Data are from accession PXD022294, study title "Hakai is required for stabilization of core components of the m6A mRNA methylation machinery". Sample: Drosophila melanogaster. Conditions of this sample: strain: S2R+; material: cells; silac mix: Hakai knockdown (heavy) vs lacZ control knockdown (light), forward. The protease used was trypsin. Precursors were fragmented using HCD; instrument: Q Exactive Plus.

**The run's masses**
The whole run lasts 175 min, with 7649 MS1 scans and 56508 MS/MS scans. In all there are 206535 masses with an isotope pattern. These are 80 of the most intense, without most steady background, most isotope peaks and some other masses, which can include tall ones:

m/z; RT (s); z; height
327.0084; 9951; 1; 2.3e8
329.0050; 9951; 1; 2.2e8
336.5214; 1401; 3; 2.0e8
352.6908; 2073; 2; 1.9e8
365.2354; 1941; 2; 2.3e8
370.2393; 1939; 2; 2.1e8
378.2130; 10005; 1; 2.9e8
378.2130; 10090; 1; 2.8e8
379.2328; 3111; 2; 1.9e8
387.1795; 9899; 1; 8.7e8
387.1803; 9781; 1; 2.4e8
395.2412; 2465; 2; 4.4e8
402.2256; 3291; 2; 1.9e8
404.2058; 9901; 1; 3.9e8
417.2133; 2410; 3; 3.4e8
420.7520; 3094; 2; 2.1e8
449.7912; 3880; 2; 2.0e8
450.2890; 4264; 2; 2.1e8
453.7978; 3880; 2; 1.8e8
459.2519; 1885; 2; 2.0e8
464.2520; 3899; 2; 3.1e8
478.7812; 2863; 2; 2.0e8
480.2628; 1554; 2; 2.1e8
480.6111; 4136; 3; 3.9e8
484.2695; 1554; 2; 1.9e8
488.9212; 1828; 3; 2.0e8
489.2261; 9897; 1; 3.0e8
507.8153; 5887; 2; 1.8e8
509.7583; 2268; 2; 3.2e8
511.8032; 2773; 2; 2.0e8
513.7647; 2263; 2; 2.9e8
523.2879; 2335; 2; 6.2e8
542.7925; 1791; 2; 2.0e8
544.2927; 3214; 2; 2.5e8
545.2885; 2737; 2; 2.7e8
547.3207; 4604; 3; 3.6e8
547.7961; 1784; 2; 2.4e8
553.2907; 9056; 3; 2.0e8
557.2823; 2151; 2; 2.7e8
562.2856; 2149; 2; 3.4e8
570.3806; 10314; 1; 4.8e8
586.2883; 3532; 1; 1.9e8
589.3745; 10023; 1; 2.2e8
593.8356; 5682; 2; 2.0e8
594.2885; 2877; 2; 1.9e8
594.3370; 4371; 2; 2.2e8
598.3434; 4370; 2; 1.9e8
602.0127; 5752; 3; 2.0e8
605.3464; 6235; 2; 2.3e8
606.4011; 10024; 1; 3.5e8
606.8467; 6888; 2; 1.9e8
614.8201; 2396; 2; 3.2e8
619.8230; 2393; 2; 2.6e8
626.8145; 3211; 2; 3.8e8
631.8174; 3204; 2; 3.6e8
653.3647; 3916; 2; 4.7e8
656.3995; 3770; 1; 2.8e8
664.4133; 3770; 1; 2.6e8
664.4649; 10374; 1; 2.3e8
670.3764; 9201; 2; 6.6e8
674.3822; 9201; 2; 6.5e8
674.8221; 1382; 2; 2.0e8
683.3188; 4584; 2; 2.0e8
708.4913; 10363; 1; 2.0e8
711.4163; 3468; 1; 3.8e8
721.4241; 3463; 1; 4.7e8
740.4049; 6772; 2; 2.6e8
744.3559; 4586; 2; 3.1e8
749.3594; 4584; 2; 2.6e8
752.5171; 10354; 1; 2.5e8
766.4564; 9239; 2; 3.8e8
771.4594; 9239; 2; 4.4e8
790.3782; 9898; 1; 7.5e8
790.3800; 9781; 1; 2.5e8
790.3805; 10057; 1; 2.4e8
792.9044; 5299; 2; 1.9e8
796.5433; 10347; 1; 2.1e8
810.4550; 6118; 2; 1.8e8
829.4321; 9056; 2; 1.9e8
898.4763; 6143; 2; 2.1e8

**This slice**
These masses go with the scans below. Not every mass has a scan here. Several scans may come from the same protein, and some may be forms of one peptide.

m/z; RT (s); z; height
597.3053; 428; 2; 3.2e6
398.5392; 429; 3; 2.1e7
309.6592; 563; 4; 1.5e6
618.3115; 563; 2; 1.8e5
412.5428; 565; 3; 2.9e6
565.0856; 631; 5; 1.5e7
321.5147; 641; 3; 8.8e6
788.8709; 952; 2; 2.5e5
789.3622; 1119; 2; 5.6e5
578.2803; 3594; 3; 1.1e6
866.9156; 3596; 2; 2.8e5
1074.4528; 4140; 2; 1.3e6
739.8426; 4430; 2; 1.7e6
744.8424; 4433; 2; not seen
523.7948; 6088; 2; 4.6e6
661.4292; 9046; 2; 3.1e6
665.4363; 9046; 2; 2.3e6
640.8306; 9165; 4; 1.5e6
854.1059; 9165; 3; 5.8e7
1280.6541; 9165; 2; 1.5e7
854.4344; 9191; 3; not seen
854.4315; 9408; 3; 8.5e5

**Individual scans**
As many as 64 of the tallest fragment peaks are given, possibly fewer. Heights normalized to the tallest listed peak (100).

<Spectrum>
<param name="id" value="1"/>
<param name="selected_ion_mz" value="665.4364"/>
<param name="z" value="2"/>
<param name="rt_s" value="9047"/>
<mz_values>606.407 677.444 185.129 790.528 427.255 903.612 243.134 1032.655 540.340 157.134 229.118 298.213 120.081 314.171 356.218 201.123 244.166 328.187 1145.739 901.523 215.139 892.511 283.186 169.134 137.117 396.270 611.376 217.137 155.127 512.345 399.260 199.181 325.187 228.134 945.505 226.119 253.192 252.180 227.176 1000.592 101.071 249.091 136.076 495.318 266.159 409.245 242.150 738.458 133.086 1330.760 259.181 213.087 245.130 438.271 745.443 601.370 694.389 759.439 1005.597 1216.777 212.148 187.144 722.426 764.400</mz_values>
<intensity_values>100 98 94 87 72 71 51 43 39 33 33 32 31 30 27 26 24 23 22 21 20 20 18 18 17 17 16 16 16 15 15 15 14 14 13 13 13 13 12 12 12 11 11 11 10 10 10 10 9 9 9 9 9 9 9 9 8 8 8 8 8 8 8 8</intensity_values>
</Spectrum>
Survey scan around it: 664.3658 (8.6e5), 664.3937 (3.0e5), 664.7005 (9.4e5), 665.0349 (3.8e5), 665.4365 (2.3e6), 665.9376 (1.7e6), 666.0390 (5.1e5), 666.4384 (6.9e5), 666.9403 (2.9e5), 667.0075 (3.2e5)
Candidate: IALELLAPLIQK(+8) - 99%
Source protein: IP11715p (CG11257, Q4V666)
Fragment matches: 606.407 is y5; 677.444 is y6; 185.129 is b2; 790.528 is y7; 427.255 is b4; 903.612 is y8; 243.134 is int(LE); 1032.655 is y9; 540.340 is b5; 157.134 is a2; 298.213 is b3; 314.171 is int(ALE); 356.218 is int(LEL); 1145.739 is y10; 215.139 is int(LE-CO); 283.186 is y2; 137.117 is y1-H2O; 396.270 is y3; 155.127 is y1; 512.345 is a5; 399.260 is a4; 199.181 is int(LL-CO); 227.176 is int(LL); 101.071 is imm Q; 266.159 is y2-NH3; 409.245 is b4-H2O; 242.150 is int(IQ); 1216.777 is y11

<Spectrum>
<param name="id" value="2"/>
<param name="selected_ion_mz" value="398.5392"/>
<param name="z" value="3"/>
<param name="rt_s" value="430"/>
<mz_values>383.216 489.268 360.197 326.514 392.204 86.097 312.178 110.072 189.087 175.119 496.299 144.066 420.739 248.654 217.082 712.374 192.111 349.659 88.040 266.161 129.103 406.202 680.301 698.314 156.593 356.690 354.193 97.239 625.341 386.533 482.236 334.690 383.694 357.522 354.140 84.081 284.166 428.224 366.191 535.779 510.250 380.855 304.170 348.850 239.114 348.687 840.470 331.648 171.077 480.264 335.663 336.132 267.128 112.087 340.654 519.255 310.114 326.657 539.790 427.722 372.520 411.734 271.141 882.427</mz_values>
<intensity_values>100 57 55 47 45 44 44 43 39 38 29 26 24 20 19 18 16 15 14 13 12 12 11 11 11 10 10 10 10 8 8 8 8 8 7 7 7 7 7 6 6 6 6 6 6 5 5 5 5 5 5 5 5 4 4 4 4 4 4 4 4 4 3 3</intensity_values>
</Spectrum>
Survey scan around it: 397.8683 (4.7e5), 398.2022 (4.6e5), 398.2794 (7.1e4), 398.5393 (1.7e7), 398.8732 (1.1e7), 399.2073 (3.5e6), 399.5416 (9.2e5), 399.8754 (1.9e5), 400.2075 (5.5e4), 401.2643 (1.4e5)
Candidate: DTHKSEIAHR - 99%
Source protein: Albumin (ALB, P02769, Bos taurus), a common contaminant
Fragment matches: 383.216 is y3; 489.268 is y8++; 360.197 is y9+++; 326.514 is y8+++; 86.097 is imm L/I; 312.178 is y2; 110.072 is imm H; 189.087 is a2; 175.119 is y1; 496.299 is y4; 420.739 is y7++; 248.654 is y4++; 217.082 is b2; 712.374 is y6; 192.111 is y3++; 349.659 is b6++; 88.040 is a1; 266.161 is int(HK); 406.202 is b7++; 680.301 is b6-H2O; 698.314 is b6; 156.593 is y2++; 356.690 is y6++; 625.341 is y5; 482.236 is b4; 354.140 is b3; 84.081 is imm K-NH3; 366.191 is y3-NH3; 510.250 is b9++; 304.170 is y5-H2O++; 239.114 is int(TH); 840.470 is y7; 480.264 is y8-H2O++; 336.132 is b3-H2O; 112.087 is imm R-NH3; 340.654 is b6-H2O++; 539.790 is y9++; 411.734 is y7-H2O++; 882.427 is b8

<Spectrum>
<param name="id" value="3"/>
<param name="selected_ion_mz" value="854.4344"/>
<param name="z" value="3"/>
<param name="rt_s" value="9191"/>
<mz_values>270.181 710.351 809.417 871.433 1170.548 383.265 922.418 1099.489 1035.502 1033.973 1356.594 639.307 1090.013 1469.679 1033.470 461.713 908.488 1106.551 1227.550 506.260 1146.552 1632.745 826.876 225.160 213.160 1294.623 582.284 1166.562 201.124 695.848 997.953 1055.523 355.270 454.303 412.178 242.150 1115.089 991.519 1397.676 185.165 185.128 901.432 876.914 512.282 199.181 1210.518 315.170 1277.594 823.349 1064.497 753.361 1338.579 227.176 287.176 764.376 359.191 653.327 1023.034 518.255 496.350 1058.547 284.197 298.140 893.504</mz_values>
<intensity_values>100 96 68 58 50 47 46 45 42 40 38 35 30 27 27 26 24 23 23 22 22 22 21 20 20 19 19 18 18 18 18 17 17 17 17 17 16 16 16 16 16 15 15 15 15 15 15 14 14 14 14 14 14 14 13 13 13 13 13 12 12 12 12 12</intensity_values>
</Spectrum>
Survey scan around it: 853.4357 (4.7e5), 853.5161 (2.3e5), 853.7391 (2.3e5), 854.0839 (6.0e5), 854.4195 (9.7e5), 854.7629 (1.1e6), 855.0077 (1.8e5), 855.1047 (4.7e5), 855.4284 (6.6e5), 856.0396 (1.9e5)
Candidate: GLVLIAFSQYLQ(deam)QC(nem)PFDEHVK - 98%
Source protein: Albumin (ALB, P02769, Bos taurus), a common contaminant
Fragment matches: 270.181 is b3; 871.433 is y7; 383.265 is b4; 1099.489 is y8; 1033.973 is y16++ 13C; 1356.594 is y10; 1090.013 is y17++; 1469.679 is y11; 1033.470 is y16++; 1227.550 is y9; 1146.552 is y18++; 1632.745 is y12; 997.953 is y15++; 355.270 is a4; 512.282 is y4; 1210.518 is y9-NH3; 1338.579 is y10-H2O; 496.350 is b5

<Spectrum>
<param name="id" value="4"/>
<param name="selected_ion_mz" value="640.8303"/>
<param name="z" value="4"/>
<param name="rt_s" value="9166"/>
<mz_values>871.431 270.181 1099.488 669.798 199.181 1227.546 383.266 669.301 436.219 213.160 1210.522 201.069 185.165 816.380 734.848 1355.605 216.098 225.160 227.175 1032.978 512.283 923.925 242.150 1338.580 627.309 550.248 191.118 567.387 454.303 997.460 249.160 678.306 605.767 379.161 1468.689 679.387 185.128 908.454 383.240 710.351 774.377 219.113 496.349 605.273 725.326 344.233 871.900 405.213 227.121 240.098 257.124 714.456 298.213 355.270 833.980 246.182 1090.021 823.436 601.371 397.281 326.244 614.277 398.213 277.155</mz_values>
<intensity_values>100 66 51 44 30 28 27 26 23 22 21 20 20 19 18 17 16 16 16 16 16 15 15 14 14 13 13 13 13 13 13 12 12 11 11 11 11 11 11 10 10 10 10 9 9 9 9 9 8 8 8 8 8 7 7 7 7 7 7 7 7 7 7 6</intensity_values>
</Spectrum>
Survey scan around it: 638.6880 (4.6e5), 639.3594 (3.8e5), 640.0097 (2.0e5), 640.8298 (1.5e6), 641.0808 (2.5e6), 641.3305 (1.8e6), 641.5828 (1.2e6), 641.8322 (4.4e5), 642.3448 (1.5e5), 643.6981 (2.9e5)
Against scan 3, the neutral mass is about 0.99 Da lighter. The peaks in common include that scan's b3, b4, b5, y4, y7, y8 and y9. Moved by the same mass, divided by the ion's charge: scan 3's y10 to 1355.605, y11 to 1468.689, y15++ to 997.460, y16++ to 1032.978.
Candidate: GLVLIAFSQYLQQC(nem)PFDEHVK - 99%
Source protein: Albumin (ALB, P02769, Bos taurus), a common contaminant
Fragment matches: 871.431 is y7; 270.181 is b3; 1099.488 is y8; 669.798 is y10-NH3++; 199.181 is int(LI-CO); 1227.546 is y9; 383.266 is b4; 669.301 is y10-H2O++; 436.219 is y7++; 213.160 is int(LV); 1210.522 is y9-NH3; 185.165 is int(LV-CO); 816.380 is y12++; 734.848 is y11++; 1355.605 is y10; 216.098 is int(SQ); 227.175 is int(LI); 1032.978 is y16++; 512.283 is y4; 923.925 is y14++; 242.150 is int(LQ); 1338.580 is y10-NH3; 627.309 is y5; 550.248 is y8++; 191.118 is int(AF-CO); 567.387 is b6; 997.460 is y15++; 249.160 is int(YL-CO); 678.306 is y10++; 605.767 is y9-NH3++; 379.161 is int(SQY); 1468.689 is y11; 185.128 is int(IA); 383.240 is y3; 774.377 is y6; 219.113 is int(AF); 496.349 is b5; 605.273 is y9-H2O++; 725.326 is int(PFDEHV); 871.900 is y13-NH3++; 405.213 is int(QYL); 257.124 is int(QQ); 714.456 is b7; 298.213 is int(LIA); 355.270 is a4; 246.182 is y2; 397.281 is int(VLIA); 326.244 is int(LVL); 614.277 is y9++; 277.155 is int(YL)

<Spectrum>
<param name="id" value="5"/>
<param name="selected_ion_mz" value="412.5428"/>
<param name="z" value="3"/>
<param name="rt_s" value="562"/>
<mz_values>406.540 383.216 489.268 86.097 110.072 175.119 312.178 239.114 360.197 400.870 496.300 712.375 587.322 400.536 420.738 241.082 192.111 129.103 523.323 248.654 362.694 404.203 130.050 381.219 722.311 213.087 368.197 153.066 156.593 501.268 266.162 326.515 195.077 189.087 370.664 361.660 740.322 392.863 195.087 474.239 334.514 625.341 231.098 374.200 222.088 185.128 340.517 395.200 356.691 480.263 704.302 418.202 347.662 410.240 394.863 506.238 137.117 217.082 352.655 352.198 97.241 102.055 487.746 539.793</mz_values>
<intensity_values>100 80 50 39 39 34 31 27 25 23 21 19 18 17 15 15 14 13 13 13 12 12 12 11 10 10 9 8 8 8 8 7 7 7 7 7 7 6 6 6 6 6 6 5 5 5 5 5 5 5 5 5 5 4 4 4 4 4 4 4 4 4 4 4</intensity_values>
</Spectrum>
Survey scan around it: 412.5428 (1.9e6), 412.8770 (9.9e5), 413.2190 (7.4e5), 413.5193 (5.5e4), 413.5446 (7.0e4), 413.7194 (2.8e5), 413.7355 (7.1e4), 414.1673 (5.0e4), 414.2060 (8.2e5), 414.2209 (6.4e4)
Relative to scan 2, the neutral mass is about 42.01 Da heavier. The peaks in common include scan 2's y5, y6, y6++, y7++, y8++, y8+++, y9++ and y9+++. Moved by the same mass, divided by the ion's charge: that scan's b6 to 740.322, b6++ to 370.664.
Candidate: (ac)-DTHKSEIAHR - 85%
Source protein: Albumin (ALB, P02769, Bos taurus), a common contaminant
Fragment matches: 406.540 is prec-H2O+++; 383.216 is y3; 489.268 is y8++; 86.097 is imm L/I; 110.072 is imm H; 175.119 is y1; 312.178 is y2; 239.114 is int(TH); 360.197 is y9+++; 496.300 is y4; 712.375 is y6; 420.738 is y7++; 241.082 is b2-H2O; 192.111 is y3++; 248.654 is y4++; 130.050 is a1; 722.311 is b6-H2O; 156.593 is y2++; 266.162 is int(HK); 326.515 is y8+++; 189.087 is int(SE-CO); 370.664 is b6++; 361.660 is b6-H2O++; 740.322 is b6; 625.341 is y5; 231.098 is a2; 185.128 is int(IA); 356.691 is y6++; 480.263 is y8-H2O++; 418.202 is b7-H2O++; 506.238 is b4-H2O; 217.082 is int(SE); 102.055 is imm E; 539.793 is y9++

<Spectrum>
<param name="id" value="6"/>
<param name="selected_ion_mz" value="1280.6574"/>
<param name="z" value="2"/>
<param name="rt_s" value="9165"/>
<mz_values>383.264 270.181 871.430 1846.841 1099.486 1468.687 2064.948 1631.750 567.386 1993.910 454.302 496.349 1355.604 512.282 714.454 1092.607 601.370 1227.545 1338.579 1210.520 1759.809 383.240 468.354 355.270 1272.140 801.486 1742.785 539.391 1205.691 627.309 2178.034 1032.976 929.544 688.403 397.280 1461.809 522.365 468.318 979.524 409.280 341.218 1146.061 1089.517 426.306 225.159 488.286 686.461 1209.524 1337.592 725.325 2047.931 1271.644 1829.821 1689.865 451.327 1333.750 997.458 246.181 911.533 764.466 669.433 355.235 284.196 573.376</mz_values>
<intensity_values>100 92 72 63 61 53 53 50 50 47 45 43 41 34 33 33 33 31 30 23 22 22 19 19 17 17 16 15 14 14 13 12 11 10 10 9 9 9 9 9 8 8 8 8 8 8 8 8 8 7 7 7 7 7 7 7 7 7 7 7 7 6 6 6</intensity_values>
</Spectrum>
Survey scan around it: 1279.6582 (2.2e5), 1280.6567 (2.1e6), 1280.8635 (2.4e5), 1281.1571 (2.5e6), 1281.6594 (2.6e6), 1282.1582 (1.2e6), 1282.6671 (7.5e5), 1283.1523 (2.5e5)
Same neutral mass as scan 4, at another charge and at about the same time. Shared peaks include scan 4's y5, y7, y8, y9, y10, y11, y15++ and y16++.
Candidate: GLVLIAFSQYLQQC(nem)PFDEHVK - 99%
Source protein: Albumin (ALB, P02769, Bos taurus), a common contaminant
Fragment matches: 383.264 is b4; 270.181 is b3; 871.430 is y7; 1846.841 is y14; 1099.486 is y8; 1468.687 is y11; 2064.948 is y16; 1631.750 is y12; 567.386 is b6; 1993.910 is y15; 496.349 is b5; 1355.604 is y10; 512.282 is y4; 714.454 is b7; 1092.607 is b10; 1227.545 is y9; 1338.579 is y10-NH3; 1210.520 is y9-NH3; 1759.809 is y13; 383.240 is y3; 468.354 is a5; 355.270 is a4; 1272.140 is prec-NH3++; 801.486 is b8; 1742.785 is y13-NH3; 539.391 is a6; 1205.691 is b11; 627.309 is y5; 1032.976 is y16++; 929.544 is b9; 397.280 is int(VLIA); 1461.809 is b13; 1146.061 is y18++; 1089.517 is y17++; 686.461 is a7; 1209.524 is y9-H2O; 1337.592 is y10-H2O; 725.325 is int(PFDEHV); 2047.931 is y16-NH3; 1271.644 is prec-H2O++; 1829.821 is y14-NH3; 1689.865 is b14; 1333.750 is b12; 997.458 is y15++; 246.181 is y2; 911.533 is b9-H2O

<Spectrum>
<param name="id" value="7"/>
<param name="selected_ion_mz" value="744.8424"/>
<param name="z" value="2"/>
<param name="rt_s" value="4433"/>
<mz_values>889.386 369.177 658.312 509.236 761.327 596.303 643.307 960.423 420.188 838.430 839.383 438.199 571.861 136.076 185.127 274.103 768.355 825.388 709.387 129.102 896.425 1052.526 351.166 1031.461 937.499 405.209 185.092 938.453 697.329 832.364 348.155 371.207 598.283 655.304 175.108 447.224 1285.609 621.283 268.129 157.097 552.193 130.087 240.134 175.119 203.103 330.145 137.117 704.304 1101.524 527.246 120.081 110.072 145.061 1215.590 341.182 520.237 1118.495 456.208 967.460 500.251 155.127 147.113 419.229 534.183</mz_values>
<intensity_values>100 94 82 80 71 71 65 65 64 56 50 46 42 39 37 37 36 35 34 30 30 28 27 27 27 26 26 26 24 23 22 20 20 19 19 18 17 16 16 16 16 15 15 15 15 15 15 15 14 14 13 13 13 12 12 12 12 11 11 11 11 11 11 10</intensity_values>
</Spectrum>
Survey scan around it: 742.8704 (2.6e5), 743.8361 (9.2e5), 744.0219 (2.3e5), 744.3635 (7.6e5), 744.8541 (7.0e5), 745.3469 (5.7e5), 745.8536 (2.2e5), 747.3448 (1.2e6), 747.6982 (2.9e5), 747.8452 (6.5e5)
Candidate: SGEYDVELPNAER(+10) - 90%
Source protein: Polypeptide N-acetylgalactosaminyltransferase 5 (Pgant5, Q6WV17)
Fragment matches: 596.303 is y5; 838.430 is y7; 136.076 is imm Y; 185.127 is y1; 274.103 is b3; 709.387 is y6; 1052.526 is y9; 937.499 is y8; 552.193 is b5; 145.061 is b2; 1215.590 is y10; 534.183 is b5-H2O

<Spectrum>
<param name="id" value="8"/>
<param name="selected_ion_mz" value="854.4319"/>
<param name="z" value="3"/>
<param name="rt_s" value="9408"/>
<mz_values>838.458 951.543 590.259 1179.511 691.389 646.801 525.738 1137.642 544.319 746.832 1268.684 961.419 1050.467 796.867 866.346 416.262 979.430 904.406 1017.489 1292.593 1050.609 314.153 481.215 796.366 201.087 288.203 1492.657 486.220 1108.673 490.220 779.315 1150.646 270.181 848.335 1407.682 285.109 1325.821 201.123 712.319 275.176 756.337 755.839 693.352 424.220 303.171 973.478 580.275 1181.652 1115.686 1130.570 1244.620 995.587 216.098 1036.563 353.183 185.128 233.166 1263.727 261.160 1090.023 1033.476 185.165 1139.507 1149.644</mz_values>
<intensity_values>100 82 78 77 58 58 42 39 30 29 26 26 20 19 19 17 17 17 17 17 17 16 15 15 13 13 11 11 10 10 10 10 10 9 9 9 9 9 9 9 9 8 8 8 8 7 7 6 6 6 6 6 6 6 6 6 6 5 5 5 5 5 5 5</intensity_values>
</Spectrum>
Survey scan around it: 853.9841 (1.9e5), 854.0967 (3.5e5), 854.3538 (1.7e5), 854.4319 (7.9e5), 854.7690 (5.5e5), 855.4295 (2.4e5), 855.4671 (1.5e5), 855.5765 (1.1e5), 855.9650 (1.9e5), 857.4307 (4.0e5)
Candidate: not identified

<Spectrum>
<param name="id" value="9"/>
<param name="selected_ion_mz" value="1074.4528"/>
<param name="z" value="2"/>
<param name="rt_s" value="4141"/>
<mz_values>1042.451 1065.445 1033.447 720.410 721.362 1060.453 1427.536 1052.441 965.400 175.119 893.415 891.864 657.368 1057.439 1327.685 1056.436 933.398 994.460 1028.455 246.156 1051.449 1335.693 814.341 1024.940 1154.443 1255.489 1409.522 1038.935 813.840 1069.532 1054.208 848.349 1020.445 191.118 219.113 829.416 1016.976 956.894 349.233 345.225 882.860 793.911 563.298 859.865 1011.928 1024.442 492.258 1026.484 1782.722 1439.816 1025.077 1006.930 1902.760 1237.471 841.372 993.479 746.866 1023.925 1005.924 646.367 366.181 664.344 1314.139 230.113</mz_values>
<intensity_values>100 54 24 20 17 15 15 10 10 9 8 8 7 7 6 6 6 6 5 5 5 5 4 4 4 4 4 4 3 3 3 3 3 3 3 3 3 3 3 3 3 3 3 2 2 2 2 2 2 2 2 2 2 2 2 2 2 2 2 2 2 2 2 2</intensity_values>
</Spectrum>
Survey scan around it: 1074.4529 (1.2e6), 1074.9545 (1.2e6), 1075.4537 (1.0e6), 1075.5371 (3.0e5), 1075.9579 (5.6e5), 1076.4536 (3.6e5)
Candidate: none found

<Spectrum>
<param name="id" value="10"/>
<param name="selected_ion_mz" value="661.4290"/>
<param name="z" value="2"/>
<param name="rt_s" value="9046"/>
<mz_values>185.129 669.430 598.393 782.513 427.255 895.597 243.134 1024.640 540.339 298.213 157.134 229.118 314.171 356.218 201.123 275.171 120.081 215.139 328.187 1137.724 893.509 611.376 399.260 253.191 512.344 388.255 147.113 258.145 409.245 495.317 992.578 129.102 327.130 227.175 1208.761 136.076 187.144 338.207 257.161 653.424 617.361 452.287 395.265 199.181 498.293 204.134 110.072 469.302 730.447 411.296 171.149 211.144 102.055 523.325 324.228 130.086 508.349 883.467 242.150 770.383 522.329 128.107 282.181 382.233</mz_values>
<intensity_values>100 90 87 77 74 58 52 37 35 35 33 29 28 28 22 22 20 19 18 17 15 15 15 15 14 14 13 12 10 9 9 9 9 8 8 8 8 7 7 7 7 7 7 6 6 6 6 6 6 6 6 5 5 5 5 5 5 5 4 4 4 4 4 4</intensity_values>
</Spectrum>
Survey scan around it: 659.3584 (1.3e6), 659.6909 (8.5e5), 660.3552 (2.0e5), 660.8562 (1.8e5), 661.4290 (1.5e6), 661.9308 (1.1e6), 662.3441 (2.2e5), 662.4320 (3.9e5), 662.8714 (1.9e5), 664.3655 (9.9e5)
Compared with scan 1, the neutral mass is about 8.01 Da lighter. Shared peaks include scan 1's b2, b3, b4 and b5. Moved by the same mass: scan 1's y1 to 147.113, y2 to 275.171, y3 to 388.255, y5 to 598.393, y6 to 669.430.
Candidate: IALELLAPLIQK - 99%
Source protein: IP11715p (CG11257, Q4V666)
Fragment matches: 185.129 is b2; 669.430 is y6; 598.393 is y5; 782.513 is y7; 427.255 is b4; 895.597 is y8; 243.134 is int(LE); 1024.640 is y9; 540.339 is b5; 298.213 is b3; 157.134 is a2; 314.171 is int(ALE); 356.218 is int(LEL); 275.171 is y2; 215.139 is int(LE-CO); 1137.724 is y10; 399.260 is a4; 512.344 is a5; 388.255 is y3; 147.113 is y1; 258.145 is y2-NH3; 409.245 is b4-H2O; 129.102 is y1-H2O; 227.175 is int(LL); 1208.761 is y11; 338.207 is int(LEL-H2O); 257.161 is y2-H2O; 653.424 is b6; 452.287 is int(PLIQ); 395.265 is int(LLAP); 199.181 is int(LL-CO); 469.302 is int(LELL); 211.144 is int(PL); 102.055 is imm E; 324.228 is int(PLI); 130.086 is y1-NH3; 242.150 is int(IQ); 522.329 is b5-H2O; 282.181 is int(LAP)

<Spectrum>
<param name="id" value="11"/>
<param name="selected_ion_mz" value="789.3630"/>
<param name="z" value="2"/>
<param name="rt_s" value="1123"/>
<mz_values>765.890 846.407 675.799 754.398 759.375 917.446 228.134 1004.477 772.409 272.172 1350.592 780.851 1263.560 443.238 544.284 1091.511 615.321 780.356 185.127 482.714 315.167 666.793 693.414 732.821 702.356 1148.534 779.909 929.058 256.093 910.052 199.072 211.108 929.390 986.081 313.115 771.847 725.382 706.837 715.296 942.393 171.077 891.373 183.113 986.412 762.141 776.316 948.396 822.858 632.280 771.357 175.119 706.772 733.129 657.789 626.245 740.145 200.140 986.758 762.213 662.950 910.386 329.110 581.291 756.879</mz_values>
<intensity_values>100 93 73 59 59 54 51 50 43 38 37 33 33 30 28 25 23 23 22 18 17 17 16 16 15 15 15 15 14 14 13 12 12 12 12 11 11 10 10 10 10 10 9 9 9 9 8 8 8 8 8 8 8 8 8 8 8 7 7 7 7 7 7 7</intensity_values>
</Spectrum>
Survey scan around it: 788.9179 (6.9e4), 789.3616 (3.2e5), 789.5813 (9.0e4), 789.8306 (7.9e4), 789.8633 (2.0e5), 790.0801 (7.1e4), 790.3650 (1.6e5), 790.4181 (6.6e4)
Candidate: LNSN(deam)GSSASGSATGNPR - 99%
Source protein: IP11715p (CG11257, Q4V666)
Fragment matches: 846.407 is y9; 675.799 is y15++; 759.375 is y8; 917.446 is y10; 228.134 is b2; 1004.477 is y11; 272.172 is y2; 1350.592 is y15; 780.851 is prec-NH3++; 1263.560 is y14; 443.238 is y4; 544.284 is y5; 1091.511 is y12; 615.321 is y6; 780.356 is prec-H2O++; 315.167 is b3; 666.793 is y15-H2O++; 732.821 is y16++; 702.356 is y7; 1148.534 is y13; 211.108 is b2-NH3; 715.296 is b8-NH3; 632.280 is y14++; 175.119 is y1; 200.140 is a2

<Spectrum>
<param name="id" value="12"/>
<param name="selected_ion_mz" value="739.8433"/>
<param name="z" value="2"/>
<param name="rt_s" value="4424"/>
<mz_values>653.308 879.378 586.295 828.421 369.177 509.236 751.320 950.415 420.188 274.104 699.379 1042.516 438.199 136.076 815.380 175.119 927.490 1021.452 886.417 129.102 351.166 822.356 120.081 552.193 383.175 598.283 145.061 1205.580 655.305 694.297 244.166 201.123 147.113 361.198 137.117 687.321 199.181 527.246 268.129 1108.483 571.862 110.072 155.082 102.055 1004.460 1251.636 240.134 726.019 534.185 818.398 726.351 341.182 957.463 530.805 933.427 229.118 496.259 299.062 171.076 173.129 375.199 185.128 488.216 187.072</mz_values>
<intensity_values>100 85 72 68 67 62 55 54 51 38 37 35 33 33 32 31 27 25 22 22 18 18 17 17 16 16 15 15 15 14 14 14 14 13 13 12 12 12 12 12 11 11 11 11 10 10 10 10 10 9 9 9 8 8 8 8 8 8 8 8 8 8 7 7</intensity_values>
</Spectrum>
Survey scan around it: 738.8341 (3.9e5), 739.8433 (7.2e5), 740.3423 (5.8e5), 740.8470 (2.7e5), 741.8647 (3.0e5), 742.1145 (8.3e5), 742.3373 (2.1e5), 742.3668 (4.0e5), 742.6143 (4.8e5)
Relative to scan 7, the neutral mass is about 10.00 Da lighter. The peaks in common include that scan's b2, b3 and b5. Moved by the same mass: scan 7's y5 to 586.295, y6 to 699.379, y7 to 828.421, y8 to 927.490, y9 to 1042.516.
Candidate: SGEYDVELPNAER - 99%
Source protein: Polypeptide N-acetylgalactosaminyltransferase 5 (Pgant5, Q6WV17)
Fragment matches: 586.295 is y5; 828.421 is y7; 274.104 is b3; 699.379 is y6; 1042.516 is y9; 136.076 is imm Y; 175.119 is y1; 927.490 is y8; 552.193 is b5; 145.061 is b2; 1205.580 is y10; 687.321 is y12-H2O++; 102.055 is imm E; 534.185 is b5-H2O; 375.199 is y3

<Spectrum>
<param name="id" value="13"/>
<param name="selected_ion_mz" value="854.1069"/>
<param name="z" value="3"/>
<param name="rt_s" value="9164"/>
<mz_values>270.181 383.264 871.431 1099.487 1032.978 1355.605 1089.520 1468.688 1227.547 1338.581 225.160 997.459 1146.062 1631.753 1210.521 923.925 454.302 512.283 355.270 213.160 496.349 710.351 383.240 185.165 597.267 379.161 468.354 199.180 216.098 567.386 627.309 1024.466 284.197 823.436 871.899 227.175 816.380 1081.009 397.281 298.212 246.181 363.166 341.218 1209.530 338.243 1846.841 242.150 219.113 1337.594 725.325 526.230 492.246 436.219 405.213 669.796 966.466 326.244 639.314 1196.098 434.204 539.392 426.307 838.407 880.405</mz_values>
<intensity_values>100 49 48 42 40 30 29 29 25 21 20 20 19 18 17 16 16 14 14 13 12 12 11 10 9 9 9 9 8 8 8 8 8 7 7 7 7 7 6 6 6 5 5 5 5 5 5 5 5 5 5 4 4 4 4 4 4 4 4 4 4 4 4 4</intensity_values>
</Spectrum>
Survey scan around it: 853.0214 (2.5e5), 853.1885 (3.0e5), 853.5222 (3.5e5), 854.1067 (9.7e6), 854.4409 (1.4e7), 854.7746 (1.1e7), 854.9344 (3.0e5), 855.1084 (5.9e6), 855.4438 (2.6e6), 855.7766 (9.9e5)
The same neutral mass as scan 6, at another charge and at about the same time. Shared peaks include scan 6's y10, y11, y12, y14, y15++, y16++, y17++ and y18++.
Candidate: GLVLIAFSQYLQQC(nem)PFDEHVK - 99%
Source protein: Albumin (ALB, P02769, Bos taurus), a common contaminant
Fragment matches: 270.181 is b3; 383.264 is b4; 871.431 is y7; 1099.487 is y8; 1032.978 is y16++; 1355.605 is y10; 1089.520 is y17++; 1468.688 is y11; 1227.547 is y9; 1338.581 is y10-NH3; 997.459 is y15++; 1146.062 is y18++; 1631.753 is y12; 1210.521 is y9-NH3; 923.925 is y14++; 512.283 is y4; 355.270 is a4; 213.160 is int(LV); 496.349 is b5; 383.240 is y3; 185.165 is int(LV-CO); 379.161 is int(SQY); 468.354 is a5; 199.180 is int(LI-CO); 216.098 is int(SQ); 567.386 is b6; 627.309 is y5; 1024.466 is y16-NH3++; 871.899 is y13-NH3++; 227.175 is int(LI); 816.380 is y12++; 1081.009 is y17-NH3++; 397.281 is int(VLIA); 298.212 is int(LIA); 246.181 is y2; 363.166 is int(FSQ); 1209.530 is y9-H2O; 1846.841 is y14; 242.150 is int(LQ); 219.113 is int(AF); 1337.594 is y10-H2O; 725.325 is int(PFDEHV); 526.230 is int(FSQY); 492.246 is int(SQYL); 436.219 is y7++; 405.213 is int(QYL); 669.796 is y10-NH3++; 326.244 is int(LVL); 434.204 is int(AFSQ); 539.392 is a6; 880.405 is y13++

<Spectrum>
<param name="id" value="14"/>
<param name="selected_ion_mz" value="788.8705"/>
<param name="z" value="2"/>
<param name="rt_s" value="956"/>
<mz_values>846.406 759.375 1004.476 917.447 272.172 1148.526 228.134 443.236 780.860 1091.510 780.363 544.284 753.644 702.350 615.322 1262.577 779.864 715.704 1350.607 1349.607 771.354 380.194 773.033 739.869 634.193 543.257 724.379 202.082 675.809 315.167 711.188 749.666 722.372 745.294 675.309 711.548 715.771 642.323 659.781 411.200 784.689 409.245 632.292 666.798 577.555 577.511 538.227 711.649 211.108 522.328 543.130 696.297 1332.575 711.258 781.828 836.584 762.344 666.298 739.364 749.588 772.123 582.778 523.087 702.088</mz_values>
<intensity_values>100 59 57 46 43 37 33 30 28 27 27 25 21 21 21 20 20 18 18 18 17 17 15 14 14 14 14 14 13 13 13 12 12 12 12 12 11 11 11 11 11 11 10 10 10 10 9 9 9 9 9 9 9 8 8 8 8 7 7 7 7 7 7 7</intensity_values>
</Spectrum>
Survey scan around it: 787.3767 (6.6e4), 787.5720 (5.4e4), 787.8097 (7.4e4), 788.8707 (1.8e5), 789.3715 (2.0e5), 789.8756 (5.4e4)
Relative to scan 11, this peptide measures about 0.99 Da lighter. Shared peaks include scan 11's y6, y7, y8, y9, y10, y11, y12 and y13. Moved by the same mass, divided by the ion's charge: that scan's y14 to 1262.577, y15 to 1349.607, y15++ to 675.309.
Candidate: LNSNGSSASGSATGNPR - 99%
Source protein: IP11715p (CG11257, Q4V666)
Fragment matches: 846.406 is y9; 759.375 is y8; 1004.476 is y11; 917.447 is y10; 272.172 is y2; 1148.526 is y13; 228.134 is b2; 443.236 is y4; 780.860 is prec-NH3++ 13C; 1091.510 is y12; 780.363 is prec-NH3++; 544.284 is y5; 702.350 is y7; 615.322 is y6; 1262.577 is y14; 779.864 is prec-H2O++; 1350.607 is y15 13C; 1349.607 is y15; 380.194 is y8++; 202.082 is int(NS); 675.809 is y15++ 13C; 315.167 is b3; 675.309 is y15++; 411.200 is b4-H2O; 666.798 is y15-NH3++; 211.108 is b2-NH3; 1332.575 is y15-NH3; 666.298 is y15-H2O++

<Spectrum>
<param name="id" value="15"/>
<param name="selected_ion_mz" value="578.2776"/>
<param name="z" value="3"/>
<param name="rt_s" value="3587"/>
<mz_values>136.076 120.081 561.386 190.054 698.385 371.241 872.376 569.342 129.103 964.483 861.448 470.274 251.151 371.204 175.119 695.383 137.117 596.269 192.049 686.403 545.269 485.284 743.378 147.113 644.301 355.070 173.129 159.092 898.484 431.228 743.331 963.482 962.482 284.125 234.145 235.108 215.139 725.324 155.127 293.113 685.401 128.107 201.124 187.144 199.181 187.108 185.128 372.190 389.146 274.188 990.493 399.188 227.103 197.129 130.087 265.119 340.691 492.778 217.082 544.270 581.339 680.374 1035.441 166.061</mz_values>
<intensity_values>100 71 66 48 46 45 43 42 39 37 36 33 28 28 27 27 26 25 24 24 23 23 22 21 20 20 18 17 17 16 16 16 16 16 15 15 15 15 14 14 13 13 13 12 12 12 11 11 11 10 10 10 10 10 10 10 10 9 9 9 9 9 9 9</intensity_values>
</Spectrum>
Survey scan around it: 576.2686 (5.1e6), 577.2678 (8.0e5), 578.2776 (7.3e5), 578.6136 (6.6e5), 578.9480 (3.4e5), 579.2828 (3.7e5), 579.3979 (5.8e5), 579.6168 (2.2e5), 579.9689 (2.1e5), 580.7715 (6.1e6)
Candidate: LHDETFEYEVVHSK - 99%
Source protein: IP11715p (CG11257, Q4V666)
Fragment matches: 136.076 is imm Y; 120.081 is imm F; 698.385 is y6; 872.376 is b7; 569.342 is y5; 129.103 is y1-H2O; 861.448 is y7; 470.274 is y4; 251.151 is b2; 371.204 is y3; 596.269 is b5; 147.113 is y1; 431.228 is y7++; 743.331 is b6; 234.145 is y2; 725.324 is b6-H2O; 293.113 is int(EY); 990.493 is y8; 130.087 is y1-NH3; 265.119 is int(EY-CO); 340.691 is y6-H2O++; 680.374 is y6-H2O; 1035.441 is b8

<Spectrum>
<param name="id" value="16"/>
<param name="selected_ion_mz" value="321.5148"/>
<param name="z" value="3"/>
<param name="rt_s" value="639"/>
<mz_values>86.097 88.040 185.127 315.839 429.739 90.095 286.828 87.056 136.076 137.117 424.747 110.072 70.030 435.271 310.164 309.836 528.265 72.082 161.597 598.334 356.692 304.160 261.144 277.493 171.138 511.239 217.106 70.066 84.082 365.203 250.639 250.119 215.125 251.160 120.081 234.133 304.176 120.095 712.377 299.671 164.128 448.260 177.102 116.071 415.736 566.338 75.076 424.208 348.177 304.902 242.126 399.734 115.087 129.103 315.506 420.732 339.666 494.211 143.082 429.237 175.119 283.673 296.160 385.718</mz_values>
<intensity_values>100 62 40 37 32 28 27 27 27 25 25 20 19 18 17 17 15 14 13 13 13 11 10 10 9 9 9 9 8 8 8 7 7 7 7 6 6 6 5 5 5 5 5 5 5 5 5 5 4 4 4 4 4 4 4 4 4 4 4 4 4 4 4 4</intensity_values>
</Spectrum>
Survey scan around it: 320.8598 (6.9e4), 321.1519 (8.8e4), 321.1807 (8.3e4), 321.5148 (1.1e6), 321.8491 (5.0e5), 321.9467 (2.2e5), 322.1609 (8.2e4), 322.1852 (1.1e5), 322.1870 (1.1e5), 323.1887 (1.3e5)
Candidate: unidentified

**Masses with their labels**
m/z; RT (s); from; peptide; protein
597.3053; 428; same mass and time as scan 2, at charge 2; DTHKSEIAHR; ALB of Bos taurus, a contaminant
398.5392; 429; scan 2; DTHKSEIAHR; ALB of Bos taurus, a contaminant
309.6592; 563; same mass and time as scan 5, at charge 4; (ac)-DTHKSEIAHR; ALB of Bos taurus, a contaminant
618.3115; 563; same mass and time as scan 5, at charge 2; (ac)-DTHKSEIAHR; ALB of Bos taurus, a contaminant
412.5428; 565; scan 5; (ac)-DTHKSEIAHR; ALB of Bos taurus, a contaminant
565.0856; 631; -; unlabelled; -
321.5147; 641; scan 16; unlabelled; -
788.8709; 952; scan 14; LNSNGSSASGSATGNPR; IP11715p (Q4V666)
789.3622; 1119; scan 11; LNSN(deam)GSSASGSATGNPR; IP11715p (Q4V666)
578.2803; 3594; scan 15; LHDETFEYEVVHSK; IP11715p (Q4V666)
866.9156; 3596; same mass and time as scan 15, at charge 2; LHDETFEYEVVHSK; IP11715p (Q4V666)
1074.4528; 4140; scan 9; unlabelled; -
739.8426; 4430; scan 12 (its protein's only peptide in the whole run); SGEYDVELPNAER; Pgant5 (rests on one peptide)
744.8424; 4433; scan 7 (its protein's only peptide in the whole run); SGEYDVELPNAER(+10); Pgant5 (rests on one peptide)
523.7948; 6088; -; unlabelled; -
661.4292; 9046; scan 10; IALELLAPLIQK; IP11715p (Q4V666)
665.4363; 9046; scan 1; IALELLAPLIQK(+8); IP11715p (Q4V666)
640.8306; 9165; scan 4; GLVLIAFSQYLQQC(nem)PFDEHVK; ALB of Bos taurus, a contaminant
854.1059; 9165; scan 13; GLVLIAFSQYLQQC(nem)PFDEHVK; ALB of Bos taurus, a contaminant
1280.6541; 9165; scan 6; GLVLIAFSQYLQQC(nem)PFDEHVK; ALB of Bos taurus, a contaminant
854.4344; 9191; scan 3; GLVLIAFSQYLQ(deam)QC(nem)PFDEHVK; ALB of Bos taurus, a contaminant
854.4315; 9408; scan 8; unlabelled; -

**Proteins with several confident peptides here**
- Scans 1, 10, 11, 14 and 15: 3 peptides of IP11715p (CG11257, Q4V666). These scans cover residues 40-56, 288-301 and 484-495 of its 535 residues.
- Scans 2, 3, 4, 5, 6 and 13: 2 peptides of Albumin (ALB, P02769, Bos taurus), a common contaminant. These scans cover residues 25-34 and 45-65 of its 607 residues.